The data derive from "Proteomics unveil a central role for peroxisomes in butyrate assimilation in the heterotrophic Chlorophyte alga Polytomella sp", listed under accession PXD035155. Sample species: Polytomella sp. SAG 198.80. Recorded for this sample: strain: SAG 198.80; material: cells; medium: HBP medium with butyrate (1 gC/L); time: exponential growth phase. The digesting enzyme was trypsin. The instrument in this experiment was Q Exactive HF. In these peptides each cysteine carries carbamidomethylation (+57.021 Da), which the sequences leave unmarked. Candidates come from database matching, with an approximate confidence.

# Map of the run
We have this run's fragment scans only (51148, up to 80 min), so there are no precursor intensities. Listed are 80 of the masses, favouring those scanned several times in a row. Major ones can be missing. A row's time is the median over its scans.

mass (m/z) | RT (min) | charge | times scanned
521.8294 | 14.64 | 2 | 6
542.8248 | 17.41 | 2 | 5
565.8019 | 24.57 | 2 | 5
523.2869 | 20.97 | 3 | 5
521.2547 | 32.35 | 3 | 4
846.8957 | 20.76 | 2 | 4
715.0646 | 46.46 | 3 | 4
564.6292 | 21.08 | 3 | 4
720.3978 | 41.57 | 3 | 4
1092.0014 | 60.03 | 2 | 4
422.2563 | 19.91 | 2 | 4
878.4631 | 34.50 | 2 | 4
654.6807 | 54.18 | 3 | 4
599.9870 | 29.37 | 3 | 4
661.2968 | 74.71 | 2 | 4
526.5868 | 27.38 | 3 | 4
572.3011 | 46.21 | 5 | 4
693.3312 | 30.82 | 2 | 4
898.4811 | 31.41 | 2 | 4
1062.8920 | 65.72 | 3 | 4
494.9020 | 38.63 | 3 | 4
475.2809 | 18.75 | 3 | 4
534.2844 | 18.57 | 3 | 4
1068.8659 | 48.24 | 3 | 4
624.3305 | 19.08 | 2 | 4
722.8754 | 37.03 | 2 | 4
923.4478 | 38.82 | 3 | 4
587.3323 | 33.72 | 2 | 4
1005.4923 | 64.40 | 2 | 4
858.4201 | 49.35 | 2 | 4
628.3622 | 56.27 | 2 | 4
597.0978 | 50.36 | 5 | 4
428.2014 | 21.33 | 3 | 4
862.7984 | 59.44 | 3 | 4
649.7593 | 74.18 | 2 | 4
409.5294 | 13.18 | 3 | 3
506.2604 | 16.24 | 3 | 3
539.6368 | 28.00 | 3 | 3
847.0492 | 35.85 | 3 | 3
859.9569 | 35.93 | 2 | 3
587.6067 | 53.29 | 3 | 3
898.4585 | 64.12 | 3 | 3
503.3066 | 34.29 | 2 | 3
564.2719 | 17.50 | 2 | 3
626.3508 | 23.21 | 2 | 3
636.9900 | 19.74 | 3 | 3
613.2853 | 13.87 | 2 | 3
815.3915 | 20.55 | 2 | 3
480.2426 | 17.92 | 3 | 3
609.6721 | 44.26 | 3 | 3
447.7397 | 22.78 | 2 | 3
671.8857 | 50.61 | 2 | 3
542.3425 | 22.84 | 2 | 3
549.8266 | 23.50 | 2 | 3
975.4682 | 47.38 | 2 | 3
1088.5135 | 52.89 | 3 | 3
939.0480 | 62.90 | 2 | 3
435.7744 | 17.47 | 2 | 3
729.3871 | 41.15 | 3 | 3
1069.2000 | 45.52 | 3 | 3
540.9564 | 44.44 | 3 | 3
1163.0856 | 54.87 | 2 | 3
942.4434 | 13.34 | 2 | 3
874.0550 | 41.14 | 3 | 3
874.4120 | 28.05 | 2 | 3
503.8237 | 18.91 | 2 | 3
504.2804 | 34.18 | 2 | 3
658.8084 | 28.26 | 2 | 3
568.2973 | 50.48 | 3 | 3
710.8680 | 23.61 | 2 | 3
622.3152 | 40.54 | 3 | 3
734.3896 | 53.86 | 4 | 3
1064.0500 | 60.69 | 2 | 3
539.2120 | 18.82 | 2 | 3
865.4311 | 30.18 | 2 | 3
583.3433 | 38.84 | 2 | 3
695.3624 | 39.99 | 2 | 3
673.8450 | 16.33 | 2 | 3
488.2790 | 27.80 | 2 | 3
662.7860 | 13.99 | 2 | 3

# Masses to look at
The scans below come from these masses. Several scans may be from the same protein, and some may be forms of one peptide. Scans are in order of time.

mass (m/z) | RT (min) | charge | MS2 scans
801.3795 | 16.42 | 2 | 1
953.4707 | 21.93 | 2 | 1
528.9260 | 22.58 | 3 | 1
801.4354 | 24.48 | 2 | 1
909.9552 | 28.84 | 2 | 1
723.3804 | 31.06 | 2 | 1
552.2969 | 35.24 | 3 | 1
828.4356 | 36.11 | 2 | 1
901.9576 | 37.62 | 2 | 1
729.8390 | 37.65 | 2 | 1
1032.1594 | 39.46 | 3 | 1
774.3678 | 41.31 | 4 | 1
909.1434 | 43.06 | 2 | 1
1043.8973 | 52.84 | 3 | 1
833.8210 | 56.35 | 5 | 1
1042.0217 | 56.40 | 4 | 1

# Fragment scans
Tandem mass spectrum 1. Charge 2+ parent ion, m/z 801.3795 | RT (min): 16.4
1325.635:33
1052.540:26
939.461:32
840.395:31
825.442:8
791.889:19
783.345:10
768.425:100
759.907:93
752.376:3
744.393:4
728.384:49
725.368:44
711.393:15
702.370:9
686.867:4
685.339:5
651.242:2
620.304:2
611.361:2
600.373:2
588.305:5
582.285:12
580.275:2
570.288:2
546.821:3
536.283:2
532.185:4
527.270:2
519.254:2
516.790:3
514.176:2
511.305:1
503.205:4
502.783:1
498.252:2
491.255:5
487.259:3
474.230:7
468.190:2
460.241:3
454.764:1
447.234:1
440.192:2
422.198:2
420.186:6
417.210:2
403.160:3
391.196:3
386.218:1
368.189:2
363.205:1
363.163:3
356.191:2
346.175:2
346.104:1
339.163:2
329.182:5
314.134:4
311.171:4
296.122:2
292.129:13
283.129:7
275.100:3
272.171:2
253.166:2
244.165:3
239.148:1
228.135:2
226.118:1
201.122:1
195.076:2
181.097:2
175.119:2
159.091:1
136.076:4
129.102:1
Peptide: QM(+15.99)SWLVDHTTNPR as its M+1 isotope, good, 95%
What each peak is: [(175.119, "y1"), (272.171, "y2"), (386.218, "y3"), (487.259, "y4"), (588.305, "y5"), (725.368, "y6"), (840.395, "y7"), (939.461, "y8"), (1052.540, "y9"), (1325.635, "y11"), (346.104, "b3-NH3"), (532.185, "b4-NH3"), (791.889, "parent-H2O^2"), (159.091, "imm(W)")]

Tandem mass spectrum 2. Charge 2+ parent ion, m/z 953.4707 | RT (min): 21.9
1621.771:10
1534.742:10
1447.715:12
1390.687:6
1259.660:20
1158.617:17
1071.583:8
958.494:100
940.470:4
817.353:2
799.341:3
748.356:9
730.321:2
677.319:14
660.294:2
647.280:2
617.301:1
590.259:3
Peptide: AAAASSGMTSIPIAPSSGSSR, firm, 99%
What each peak is: [(677.319, "y7"), (748.356, "y8"), (958.494, "y10"), (1071.583, "y11"), (1158.617, "y12"), (1259.660, "y13"), (1390.687, "y14"), (1447.715, "y15"), (1534.742, "y16"), (1621.771, "y17"), (647.280, "b8"), (660.294, "y7-NH3"), (940.470, "y10-H2O"), (730.321, "b9-H2O"), (817.353, "b10-H2O")]

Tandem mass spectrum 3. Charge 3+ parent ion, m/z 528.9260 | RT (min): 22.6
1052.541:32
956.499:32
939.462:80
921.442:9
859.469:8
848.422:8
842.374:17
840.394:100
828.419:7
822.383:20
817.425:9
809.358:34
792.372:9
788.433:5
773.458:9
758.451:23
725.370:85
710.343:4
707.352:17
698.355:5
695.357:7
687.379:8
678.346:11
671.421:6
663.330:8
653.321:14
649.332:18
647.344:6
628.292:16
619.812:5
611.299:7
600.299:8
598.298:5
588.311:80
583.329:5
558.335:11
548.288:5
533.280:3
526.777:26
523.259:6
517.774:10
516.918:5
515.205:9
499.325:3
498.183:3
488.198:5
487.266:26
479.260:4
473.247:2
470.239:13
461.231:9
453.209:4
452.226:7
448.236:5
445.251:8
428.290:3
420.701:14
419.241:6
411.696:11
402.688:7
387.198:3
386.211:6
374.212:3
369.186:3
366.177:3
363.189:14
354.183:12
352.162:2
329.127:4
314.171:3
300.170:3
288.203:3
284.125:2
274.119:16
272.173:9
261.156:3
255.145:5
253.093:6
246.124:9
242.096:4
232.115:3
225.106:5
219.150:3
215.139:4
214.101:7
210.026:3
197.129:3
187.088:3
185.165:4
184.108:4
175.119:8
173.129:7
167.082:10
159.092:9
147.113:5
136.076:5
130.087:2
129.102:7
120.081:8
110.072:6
Peptide: QMSWLVDHTTNPR, firm, 99%
What each peak is: [(175.119, "y1"), (272.173, "y2"), (386.211, "y3"), (487.266, "y4"), (588.311, "y5"), (725.370, "y6"), (363.189, "y6^2"), (840.394, "y7"), (420.701, "y7^2"), (939.462, "y8"), (470.239, "y8^2"), (1052.541, "y9"), (526.777, "y9^2"), (619.812, "y10^2"), (663.330, "y11^2"), (255.145, "y2-NH3"), (369.186, "y3-NH3"), (707.352, "y6-H2O"), (354.183, "y6-H2O^2"), (822.383, "y7-H2O"), (411.696, "y7-H2O^2"), (921.442, "y8-H2O"), (461.231, "y8-H2O^2"), (517.774, "y9-H2O^2"), (611.299, "y10-NH3^2"), (242.096, "b2-H2O"), (329.127, "b3-H2O"), (515.205, "b4-H2O"), (628.292, "b5-H2O"), (842.374, "b7-H2O"), (232.115, "a2"), (523.259, "parent-NH3^3"), (246.124, "internal SW-CO"), (253.093, "internal DH"), (274.119, "internal SW"), (300.170, "internal WL"), (352.162, "internal VDH"), (453.209, "internal VDHT"), (110.072, "imm(H)"), (159.092, "imm(W)")]

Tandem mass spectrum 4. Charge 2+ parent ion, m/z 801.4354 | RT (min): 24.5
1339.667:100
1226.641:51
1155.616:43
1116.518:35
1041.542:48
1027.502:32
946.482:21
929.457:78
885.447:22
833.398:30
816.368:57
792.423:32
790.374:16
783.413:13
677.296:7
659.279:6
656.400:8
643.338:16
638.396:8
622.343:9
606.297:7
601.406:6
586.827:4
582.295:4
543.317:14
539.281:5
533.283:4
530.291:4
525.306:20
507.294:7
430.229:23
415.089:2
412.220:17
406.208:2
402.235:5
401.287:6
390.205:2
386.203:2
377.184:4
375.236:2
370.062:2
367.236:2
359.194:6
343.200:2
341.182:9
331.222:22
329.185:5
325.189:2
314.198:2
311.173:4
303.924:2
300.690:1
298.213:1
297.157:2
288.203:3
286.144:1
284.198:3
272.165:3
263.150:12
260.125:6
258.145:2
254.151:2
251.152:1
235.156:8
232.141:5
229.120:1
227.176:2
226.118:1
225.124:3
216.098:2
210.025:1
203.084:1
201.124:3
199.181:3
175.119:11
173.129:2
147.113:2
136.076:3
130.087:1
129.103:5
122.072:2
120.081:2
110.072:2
Peptide: SATVAIILGGGESDRR, firm, 99%
What each peak is: [(175.119, "y1"), (331.222, "y2"), (533.283, "y4"), (833.398, "y8"), (946.482, "y9"), (530.291, "y10^2"), (586.827, "y11^2"), (622.343, "y12^2"), (260.125, "b3"), (359.194, "b4"), (430.229, "b5"), (543.317, "b6"), (656.400, "b7"), (314.198, "y2-NH3"), (816.368, "y8-NH3"), (929.457, "y9-NH3"), (1041.542, "y10-H2O"), (1155.616, "y11-NH3"), (1226.641, "y12-NH3"), (341.182, "b4-H2O"), (412.220, "b5-H2O"), (525.306, "b6-H2O"), (638.396, "b7-H2O"), (402.235, "a5"), (792.423, "parent-H2O^2"), (173.129, "internal TV-CO"), (199.181, "internal II-CO"), (201.124, "internal TV"), (227.176, "internal II"), (284.198, "internal VAI"), (298.213, "internal AII"), (343.200, "internal ATVA")]

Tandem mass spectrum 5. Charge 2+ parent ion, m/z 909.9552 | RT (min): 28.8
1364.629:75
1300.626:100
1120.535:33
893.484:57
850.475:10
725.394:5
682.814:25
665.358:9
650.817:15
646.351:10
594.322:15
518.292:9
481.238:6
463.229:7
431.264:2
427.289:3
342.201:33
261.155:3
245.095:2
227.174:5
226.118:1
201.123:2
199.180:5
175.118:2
Peptide: LIDIPM(+15.99)SNCIQSGINK, firm, 99%
What each peak is: [(261.155, "y2"), (431.264, "y4"), (518.292, "y5"), (646.351, "y6"), (1120.535, "y10"), (1364.629, "y12"), (682.814, "y12^2"), (227.174, "b2"), (342.201, "b3"), (1300.626, "y12-CH4SO"), (650.817, "y12-CH4SO^2"), (199.180, "a2"), (245.095, "internal PM(+15.99)")]

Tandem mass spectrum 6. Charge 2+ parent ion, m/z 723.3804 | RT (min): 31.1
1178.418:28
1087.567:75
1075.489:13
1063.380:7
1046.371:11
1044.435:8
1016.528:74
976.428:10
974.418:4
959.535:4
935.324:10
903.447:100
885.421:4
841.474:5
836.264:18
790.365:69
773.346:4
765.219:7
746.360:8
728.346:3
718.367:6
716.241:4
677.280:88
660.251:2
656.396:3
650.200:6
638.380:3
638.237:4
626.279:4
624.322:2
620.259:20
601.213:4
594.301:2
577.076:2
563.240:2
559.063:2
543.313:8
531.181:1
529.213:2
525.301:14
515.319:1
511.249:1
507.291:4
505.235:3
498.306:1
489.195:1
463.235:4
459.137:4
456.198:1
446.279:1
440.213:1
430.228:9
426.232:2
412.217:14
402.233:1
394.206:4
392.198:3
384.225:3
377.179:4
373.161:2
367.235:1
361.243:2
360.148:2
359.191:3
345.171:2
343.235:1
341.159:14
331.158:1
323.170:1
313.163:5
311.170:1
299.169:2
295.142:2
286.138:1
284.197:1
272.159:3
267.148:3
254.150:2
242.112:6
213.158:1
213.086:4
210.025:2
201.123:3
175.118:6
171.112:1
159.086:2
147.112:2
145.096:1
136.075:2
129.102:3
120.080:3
Relative to scan 4, this peptide measures about 156.11 Da lighter. Recurring here: scan 4's b4, b5, b6, b7 and y1. Moved by the same mass: scan 4's y4 to 377.179 (y3 here), y8 to 677.280 (y7 here), y9 to 790.365 (y8 here).
Peptide: SATVAIILGGGESDR, firm, 99%
What each peak is: [(175.118, "y1"), (377.179, "y3"), (563.240, "y5"), (620.259, "y6"), (677.280, "y7"), (790.365, "y8"), (903.447, "y9"), (1016.528, "y10"), (1087.567, "y11"), (359.191, "b4"), (430.228, "b5"), (543.313, "b6"), (656.396, "b7"), (360.148, "y3-NH3"), (489.195, "y4-NH3"), (660.251, "y7-NH3"), (773.346, "y8-NH3"), (242.112, "b3-H2O"), (412.217, "b5-H2O"), (525.301, "b6-H2O"), (638.380, "b7-H2O"), (402.233, "a5"), (515.319, "a6"), (171.112, "internal VA"), (201.123, "internal TV"), (254.150, "internal ATV-H2O"), (272.159, "internal ATV"), (284.197, "internal VAI")]

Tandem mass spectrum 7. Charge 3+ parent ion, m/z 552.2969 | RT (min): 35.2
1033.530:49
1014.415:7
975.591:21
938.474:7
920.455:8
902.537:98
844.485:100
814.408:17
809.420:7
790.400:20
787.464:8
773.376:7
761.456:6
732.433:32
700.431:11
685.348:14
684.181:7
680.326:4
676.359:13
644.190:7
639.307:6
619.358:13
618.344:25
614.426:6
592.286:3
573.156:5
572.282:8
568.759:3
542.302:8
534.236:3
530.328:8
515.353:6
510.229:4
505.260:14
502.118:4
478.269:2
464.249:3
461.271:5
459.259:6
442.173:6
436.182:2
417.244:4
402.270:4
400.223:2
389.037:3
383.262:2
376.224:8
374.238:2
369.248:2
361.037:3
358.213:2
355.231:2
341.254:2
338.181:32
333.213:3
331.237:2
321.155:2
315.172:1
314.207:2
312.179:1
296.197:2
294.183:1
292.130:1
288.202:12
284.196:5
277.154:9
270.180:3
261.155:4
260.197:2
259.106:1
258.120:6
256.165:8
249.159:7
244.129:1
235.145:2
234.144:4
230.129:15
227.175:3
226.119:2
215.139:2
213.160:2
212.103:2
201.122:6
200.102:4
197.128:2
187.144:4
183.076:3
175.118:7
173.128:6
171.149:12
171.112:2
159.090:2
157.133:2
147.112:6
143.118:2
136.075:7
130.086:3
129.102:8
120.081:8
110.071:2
Peptide: IYVLTQFNSQSLNK, good, 90%
What each peak is: [(147.112, "y1"), (261.155, "y2"), (374.238, "y3"), (461.271, "y4"), (676.359, "y6"), (790.400, "y7"), (277.154, "b2"), (376.224, "b3"), (129.102, "y1-H2O"), (130.086, "y1-NH3"), (244.129, "y2-NH3"), (773.376, "y7-NH3"), (358.213, "b3-H2O"), (249.159, "a2"), (120.081, "imm(F)"), (136.075, "imm(Y)")]

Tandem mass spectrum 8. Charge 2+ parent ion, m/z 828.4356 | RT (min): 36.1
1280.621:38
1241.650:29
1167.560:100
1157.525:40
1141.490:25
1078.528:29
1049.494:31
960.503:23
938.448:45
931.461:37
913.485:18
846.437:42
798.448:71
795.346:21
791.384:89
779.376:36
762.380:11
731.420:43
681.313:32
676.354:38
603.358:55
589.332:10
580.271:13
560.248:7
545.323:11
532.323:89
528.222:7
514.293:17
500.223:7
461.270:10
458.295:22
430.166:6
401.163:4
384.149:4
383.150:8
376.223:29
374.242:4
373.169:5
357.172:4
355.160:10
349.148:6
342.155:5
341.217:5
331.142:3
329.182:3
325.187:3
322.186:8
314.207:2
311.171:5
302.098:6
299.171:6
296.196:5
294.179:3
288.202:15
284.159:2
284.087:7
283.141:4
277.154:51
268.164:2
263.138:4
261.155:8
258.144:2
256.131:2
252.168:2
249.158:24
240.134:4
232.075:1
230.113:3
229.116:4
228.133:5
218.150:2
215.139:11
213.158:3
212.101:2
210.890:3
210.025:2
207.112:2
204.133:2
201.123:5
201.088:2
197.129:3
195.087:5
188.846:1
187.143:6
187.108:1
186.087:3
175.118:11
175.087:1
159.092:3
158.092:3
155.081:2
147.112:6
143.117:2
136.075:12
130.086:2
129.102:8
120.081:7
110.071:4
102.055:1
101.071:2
Against scan 7, this peptide measures about 0.99 Da heavier. Recurring here: that scan's b2, b3, y1, y2, y3, y4 and y6. Moved by the same mass: scan 7's y7 to 791.384.
Peptide: IYVLTQFN(+0.98)SQSLNK, firm, 99%
What each peak is: [(147.112, "y1"), (261.155, "y2"), (374.242, "y3"), (461.270, "y4"), (589.332, "y5"), (676.354, "y6"), (791.384, "y7"), (938.448, "y8"), (1167.560, "y10"), (277.154, "b2"), (376.223, "b3"), (129.102, "y1-H2O"), (130.086, "y1-NH3"), (1049.494, "y9-NH3"), (249.158, "a2"), (296.196, "internal VLT-H2O"), (311.171, "internal QSL-H2O"), (314.207, "internal VLT"), (329.182, "internal QSL"), (101.071, "imm(Q)"), (120.081, "imm(F)"), (136.075, "imm(Y)")]

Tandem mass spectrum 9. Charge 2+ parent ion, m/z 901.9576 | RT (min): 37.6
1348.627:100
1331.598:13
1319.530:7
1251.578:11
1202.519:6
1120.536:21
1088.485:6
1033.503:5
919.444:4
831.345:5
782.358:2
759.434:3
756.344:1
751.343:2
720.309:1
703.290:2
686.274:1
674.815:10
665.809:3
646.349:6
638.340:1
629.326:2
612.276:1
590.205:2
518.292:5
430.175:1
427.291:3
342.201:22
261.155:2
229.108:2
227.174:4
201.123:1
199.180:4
Against scan 5, the neutral mass is about 16.00 Da lighter. The peaks in common include that scan's b2, b3, y2, y5, y6 and y10. Moved by the same mass, divided by the ion's charge: that scan's y12 to 1348.627, y12^2 to 674.815.
Peptide: LIDIPMSNCIQSGINK, firm, 99%
What each peak is: [(261.155, "y2"), (518.292, "y5"), (646.349, "y6"), (759.434, "y7"), (1033.503, "y9"), (1120.536, "y10"), (1251.578, "y11"), (1348.627, "y12"), (674.815, "y12^2"), (227.174, "b2"), (342.201, "b3"), (629.326, "y6-NH3"), (1331.598, "y12-NH3"), (665.809, "y12-H2O^2"), (199.180, "a2"), (430.175, "internal PMSN"), (590.205, "internal PMSNC"), (703.290, "internal PMSNCI")]

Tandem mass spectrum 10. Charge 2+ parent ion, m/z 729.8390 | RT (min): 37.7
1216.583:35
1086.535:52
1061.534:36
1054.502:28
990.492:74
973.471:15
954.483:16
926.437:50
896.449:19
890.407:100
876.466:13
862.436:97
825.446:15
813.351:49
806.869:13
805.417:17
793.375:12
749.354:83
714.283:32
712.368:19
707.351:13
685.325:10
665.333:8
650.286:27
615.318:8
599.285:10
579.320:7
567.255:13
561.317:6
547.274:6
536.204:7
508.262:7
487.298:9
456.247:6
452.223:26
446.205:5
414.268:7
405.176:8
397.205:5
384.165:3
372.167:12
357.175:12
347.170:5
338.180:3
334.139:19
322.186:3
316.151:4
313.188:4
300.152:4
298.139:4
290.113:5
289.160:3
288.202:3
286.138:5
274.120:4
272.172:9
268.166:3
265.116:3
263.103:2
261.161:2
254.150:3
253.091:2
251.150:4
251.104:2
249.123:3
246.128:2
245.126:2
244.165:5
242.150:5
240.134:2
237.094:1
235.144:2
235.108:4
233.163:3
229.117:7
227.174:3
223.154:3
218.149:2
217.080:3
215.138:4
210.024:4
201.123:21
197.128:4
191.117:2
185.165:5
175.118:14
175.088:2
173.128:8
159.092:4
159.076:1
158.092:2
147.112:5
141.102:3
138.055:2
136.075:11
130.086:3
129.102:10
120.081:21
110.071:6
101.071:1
Peptide: ADFAQLVM(+15.99)DYNR, firm, 99%
What each peak is: [(175.118, "y1"), (289.160, "y2"), (452.223, "y3"), (567.255, "y4"), (714.283, "y5"), (813.351, "y6"), (926.437, "y7"), (1054.502, "y8"), (334.139, "b3"), (405.176, "b4"), (158.092, "y1-NH3"), (650.286, "y5-CH4SO"), (749.354, "y6-CH4SO"), (862.436, "y7-CH4SO"), (990.492, "y8-CH4SO"), (1061.534, "y9-CH4SO"), (159.076, "a2"), (313.188, "internal AQL"), (347.170, "internal FAQ"), (101.071, "imm(Q)"), (120.081, "imm(F)"), (136.075, "imm(Y)")]

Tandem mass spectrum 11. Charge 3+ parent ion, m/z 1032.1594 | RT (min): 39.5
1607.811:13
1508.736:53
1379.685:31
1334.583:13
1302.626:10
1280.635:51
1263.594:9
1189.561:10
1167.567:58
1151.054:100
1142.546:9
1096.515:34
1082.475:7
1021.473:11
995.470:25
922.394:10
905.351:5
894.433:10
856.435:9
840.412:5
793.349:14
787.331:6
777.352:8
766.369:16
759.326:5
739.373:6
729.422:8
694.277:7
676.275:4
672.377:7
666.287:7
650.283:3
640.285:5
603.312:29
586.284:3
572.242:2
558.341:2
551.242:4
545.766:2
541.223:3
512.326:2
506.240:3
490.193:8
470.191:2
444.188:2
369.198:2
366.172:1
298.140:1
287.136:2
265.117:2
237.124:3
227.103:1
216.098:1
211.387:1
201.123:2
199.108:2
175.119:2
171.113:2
Peptide: TYTNAGSVPYGGDGFVEVLATTQYPHGHR, firm, 99%
What each peak is: [(175.119, "y1"), (369.198, "y3"), (603.312, "y5"), (766.369, "y6"), (894.433, "y7"), (995.470, "y8"), (1096.515, "y9"), (1167.567, "y10"), (1280.635, "y11"), (1508.736, "y13"), (1607.811, "y14"), (1151.054, "y21^2"), (265.117, "b2"), (366.172, "b3"), (551.242, "b5"), (586.284, "y5-NH3"), (1142.546, "y21-NH3^2"), (1263.594, "y24-H2O^2"), (777.352, "b8-NH3"), (237.124, "a2"), (216.098, "internal TN"), (287.136, "internal TNA"), (490.193, "internal PYGGD")]

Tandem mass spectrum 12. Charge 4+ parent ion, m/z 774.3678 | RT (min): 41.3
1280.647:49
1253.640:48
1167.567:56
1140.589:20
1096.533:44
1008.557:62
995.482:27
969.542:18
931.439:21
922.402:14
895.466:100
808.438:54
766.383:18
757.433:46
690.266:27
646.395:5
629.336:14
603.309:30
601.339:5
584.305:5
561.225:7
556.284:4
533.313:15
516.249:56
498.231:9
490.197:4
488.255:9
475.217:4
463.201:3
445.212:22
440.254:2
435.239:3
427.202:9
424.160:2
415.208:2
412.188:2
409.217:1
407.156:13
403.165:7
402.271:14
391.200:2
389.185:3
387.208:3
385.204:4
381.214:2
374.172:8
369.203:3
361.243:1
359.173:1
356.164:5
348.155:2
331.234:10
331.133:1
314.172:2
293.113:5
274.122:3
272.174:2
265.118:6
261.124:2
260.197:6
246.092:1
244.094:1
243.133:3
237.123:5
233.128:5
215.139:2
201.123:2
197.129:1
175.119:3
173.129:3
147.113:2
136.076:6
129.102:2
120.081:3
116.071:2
Same neutral mass as scan 11, at another charge, but 2 min later. Shared peaks include scan 11's y1, y3, y5, y6, y8, y9, y10 and y11.
Peptide: TYTNAGSVPYGGDGFVEVLATTQYPHGHR, good, 90%
What each peak is: [(175.119, "y1"), (369.203, "y3"), (603.309, "y5"), (766.383, "y6"), (995.482, "y8"), (1096.533, "y9"), (1167.567, "y10"), (1280.647, "y11"), (265.118, "b2"), (348.155, "b3-H2O"), (237.123, "a2"), (389.185, "internal QYP"), (490.197, "internal PYGGD"), (120.081, "imm(F)"), (136.076, "imm(Y)")]

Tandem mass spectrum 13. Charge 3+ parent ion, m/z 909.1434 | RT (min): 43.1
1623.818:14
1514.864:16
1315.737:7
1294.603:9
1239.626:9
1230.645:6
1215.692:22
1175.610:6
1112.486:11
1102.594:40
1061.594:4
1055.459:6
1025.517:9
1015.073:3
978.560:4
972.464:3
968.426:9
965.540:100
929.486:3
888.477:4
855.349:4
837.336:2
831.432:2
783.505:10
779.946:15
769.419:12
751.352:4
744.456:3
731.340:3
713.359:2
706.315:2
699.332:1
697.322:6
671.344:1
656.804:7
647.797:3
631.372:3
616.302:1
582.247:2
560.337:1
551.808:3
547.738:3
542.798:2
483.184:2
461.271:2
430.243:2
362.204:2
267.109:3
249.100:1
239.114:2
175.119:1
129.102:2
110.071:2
Peptide: HESEVDSALSGVTVVLHPVPLESAPR, firm, 99%
What each peak is: [(175.119, "y1"), (430.243, "y4"), (769.419, "y7"), (965.540, "y9"), (1102.594, "y10"), (551.808, "y10^2"), (1215.692, "y11"), (1514.864, "y14"), (1015.073, "y20^2"), (267.109, "b2"), (483.184, "b4"), (582.247, "b5"), (855.349, "b8"), (968.426, "b9"), (1055.459, "b10"), (1112.486, "b11"), (656.804, "b13^2"), (1623.818, "b16"), (929.486, "b18^2"), (542.798, "y10-H2O^2"), (249.100, "b2-H2O"), (837.336, "b8-H2O"), (547.738, "b11-H2O^2"), (1294.603, "b13-H2O"), (647.797, "b13-H2O^2"), (697.322, "b14-H2O^2"), (239.114, "a2"), (110.071, "imm(H)")]

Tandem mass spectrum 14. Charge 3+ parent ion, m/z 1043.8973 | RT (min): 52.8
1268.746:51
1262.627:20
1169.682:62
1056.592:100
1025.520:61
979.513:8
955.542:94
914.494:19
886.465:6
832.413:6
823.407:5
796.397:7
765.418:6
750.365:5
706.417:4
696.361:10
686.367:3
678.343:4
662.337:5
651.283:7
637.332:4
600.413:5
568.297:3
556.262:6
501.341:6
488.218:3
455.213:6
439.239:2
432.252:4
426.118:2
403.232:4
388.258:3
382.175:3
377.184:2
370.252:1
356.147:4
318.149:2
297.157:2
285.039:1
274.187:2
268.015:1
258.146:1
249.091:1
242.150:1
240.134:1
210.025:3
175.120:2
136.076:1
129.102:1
Peptide: GIM(+15.99)TSYVEKPTPAQAASLVLTPEEVLQLK, good, 90%
What each peak is: [(388.258, "y3"), (501.341, "y4"), (600.413, "y5"), (955.542, "y8"), (1056.592, "y9"), (1169.682, "y10"), (1268.746, "y11"), (318.149, "b3"), (696.361, "b13^2"), (129.102, "y1-H2O"), (488.218, "b5-H2O"), (651.283, "b6-H2O"), (240.134, "internal EK-H2O"), (242.150, "internal LQ"), (249.091, "internal M(+15.99)T"), (258.146, "internal EK"), (297.157, "internal PAQ"), (356.147, "internal PEE"), (455.213, "internal PEEV"), (568.297, "internal PEEVL"), (136.076, "imm(Y)")]

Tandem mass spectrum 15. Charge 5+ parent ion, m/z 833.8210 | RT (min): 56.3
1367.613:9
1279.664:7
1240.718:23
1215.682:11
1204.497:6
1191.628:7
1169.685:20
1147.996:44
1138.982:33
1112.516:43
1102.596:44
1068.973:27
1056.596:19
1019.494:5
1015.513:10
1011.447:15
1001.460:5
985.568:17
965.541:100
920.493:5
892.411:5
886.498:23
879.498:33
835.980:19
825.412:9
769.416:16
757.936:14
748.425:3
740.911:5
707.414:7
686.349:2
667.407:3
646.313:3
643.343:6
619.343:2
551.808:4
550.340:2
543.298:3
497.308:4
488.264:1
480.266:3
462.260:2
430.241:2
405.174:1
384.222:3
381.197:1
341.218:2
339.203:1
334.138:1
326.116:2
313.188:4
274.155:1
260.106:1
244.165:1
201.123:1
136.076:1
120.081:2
Against scan 13, this peptide measures about 1439.66 Da heavier. Shared peaks include scan 13's y4, y7, y9, y10, y10^2 and y11.
Peptide: ADFAQLVM(+15.99)DYNRHESEVDSALSGVTVVLHPVPLESAPR, good, 90%
What each peak is: [(430.241, "y4"), (769.416, "y7"), (965.541, "y9"), (1102.596, "y10"), (551.808, "y10^2"), (1215.682, "y11"), (707.414, "y13^2"), (757.936, "y14^2"), (835.980, "y16^2"), (879.498, "y17^2"), (748.425, "y22^3"), (334.138, "b3"), (405.174, "b4"), (646.313, "b6"), (892.411, "b8"), (1011.447, "b17^2"), (1068.973, "b18^2"), (1147.996, "b20^2"), (543.298, "y10-NH3^2"), (1138.982, "b20-H2O^2"), (1367.613, "b25-H2O^2"), (201.123, "internal LS"), (341.218, "internal QLV"), (120.081, "imm(F)"), (136.076, "imm(Y)")]
Likely co-fragmented peptide: IAQLALAVPVAEFVPK/2 at m/z 833.50, with y2 244.165, b3 313.188, b5 497.308, y5 619.343, y8 886.498, y9 985.568, y11 1169.685, y12 1240.718

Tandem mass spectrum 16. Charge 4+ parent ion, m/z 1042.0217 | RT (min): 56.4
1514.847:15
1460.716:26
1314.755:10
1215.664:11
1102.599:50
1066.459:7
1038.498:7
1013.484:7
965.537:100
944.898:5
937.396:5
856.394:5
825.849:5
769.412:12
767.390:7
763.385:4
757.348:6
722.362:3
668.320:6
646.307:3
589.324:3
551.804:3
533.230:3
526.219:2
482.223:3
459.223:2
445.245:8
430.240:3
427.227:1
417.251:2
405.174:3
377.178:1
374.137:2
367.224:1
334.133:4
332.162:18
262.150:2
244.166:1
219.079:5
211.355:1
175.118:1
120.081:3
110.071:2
The same neutral mass as scan 15, in a different charge state and at about the same time. The peaks in common include that scan's b4, b6, y4, y7, y9, y10, y10^2 and y11.
Peptide: ADFAQLVM(+15.99)DYNRHESEVDSALSGVTVVLHPVPLESAPR, good, 90%
What each peak is: [(175.118, "y1"), (430.240, "y4"), (769.412, "y7"), (965.537, "y9"), (1102.599, "y10"), (551.804, "y10^2"), (1215.664, "y11"), (1314.755, "y12"), (1514.847, "y14"), (334.133, "b3"), (405.174, "b4"), (533.230, "b5"), (646.307, "b6"), (377.178, "a4"), (110.071, "imm(H)"), (120.081, "imm(F)")]

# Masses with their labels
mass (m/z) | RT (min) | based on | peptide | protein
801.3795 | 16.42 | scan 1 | QM(+15.99)SWLVDHTTNPR as its M+1 isotope | glucose-1-phosphate adenylyltransferase (A0A6U0V060)
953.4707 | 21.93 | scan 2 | AAAASSGMTSIPIAPSSGSSR | glucose-1-phosphate adenylyltransferase (A0A6U0V060)
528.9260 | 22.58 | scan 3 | QMSWLVDHTTNPR | glucose-1-phosphate adenylyltransferase (A0A6U0V060)
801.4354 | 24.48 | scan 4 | SATVAIILGGGESDRR | glucose-1-phosphate adenylyltransferase (A0A6U0V060)
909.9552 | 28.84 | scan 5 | LIDIPM(+15.99)SNCIQSGINK | glucose-1-phosphate adenylyltransferase (A0A6U0V060)
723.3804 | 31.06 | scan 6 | SATVAIILGGGESDR | glucose-1-phosphate adenylyltransferase (A0A6U0V060)
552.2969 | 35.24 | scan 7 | IYVLTQFNSQSLNK | glucose-1-phosphate adenylyltransferase (A0A6U0V060)
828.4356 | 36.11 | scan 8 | IYVLTQFN(+0.98)SQSLNK | glucose-1-phosphate adenylyltransferase (A0A6U0V060)
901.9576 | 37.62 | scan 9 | LIDIPMSNCIQSGINK | glucose-1-phosphate adenylyltransferase (A0A6U0V060)
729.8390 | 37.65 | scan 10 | ADFAQLVM(+15.99)DYNR | glucose-1-phosphate adenylyltransferase (A0A6U0V060)
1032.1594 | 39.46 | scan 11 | TYTNAGSVPYGGDGFVEVLATTQYPHGHR | glucose-1-phosphate adenylyltransferase (A0A6U0V060)
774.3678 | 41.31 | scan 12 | TYTNAGSVPYGGDGFVEVLATTQYPHGHR | glucose-1-phosphate adenylyltransferase (A0A6U0V060)
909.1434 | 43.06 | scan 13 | HESEVDSALSGVTVVLHPVPLESAPR | glucose-1-phosphate adenylyltransferase (A0A6U0V060)
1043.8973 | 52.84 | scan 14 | GIM(+15.99)TSYVEKPTPAQAASLVLTPEEVLQLK | glucose-1-phosphate adenylyltransferase (A0A6U0V060)
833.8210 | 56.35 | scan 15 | ADFAQLVM(+15.99)DYNRHESEVDSALSGVTVVLHPVPLESAPR | glucose-1-phosphate adenylyltransferase (A0A6U0V060)
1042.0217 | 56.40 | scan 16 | ADFAQLVM(+15.99)DYNRHESEVDSALSGVTVVLHPVPLESAPR | glucose-1-phosphate adenylyltransferase (A0A6U0V060)

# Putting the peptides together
- Scans 1, 2, 3, 4, 5, 6, 7, 8, 9, 10, 11, 12, 13, 14, 15 and 16: 11 peptides of glucose-1-phosphate adenylyltransferase (PPAR00522_LOCUS6179, A0A6U0V060, Polytomella parva). These scans cover residues 47-67, 82-97, 118-147, 152-180, 191-203, 221-258 and 268-296 of its 545 residues.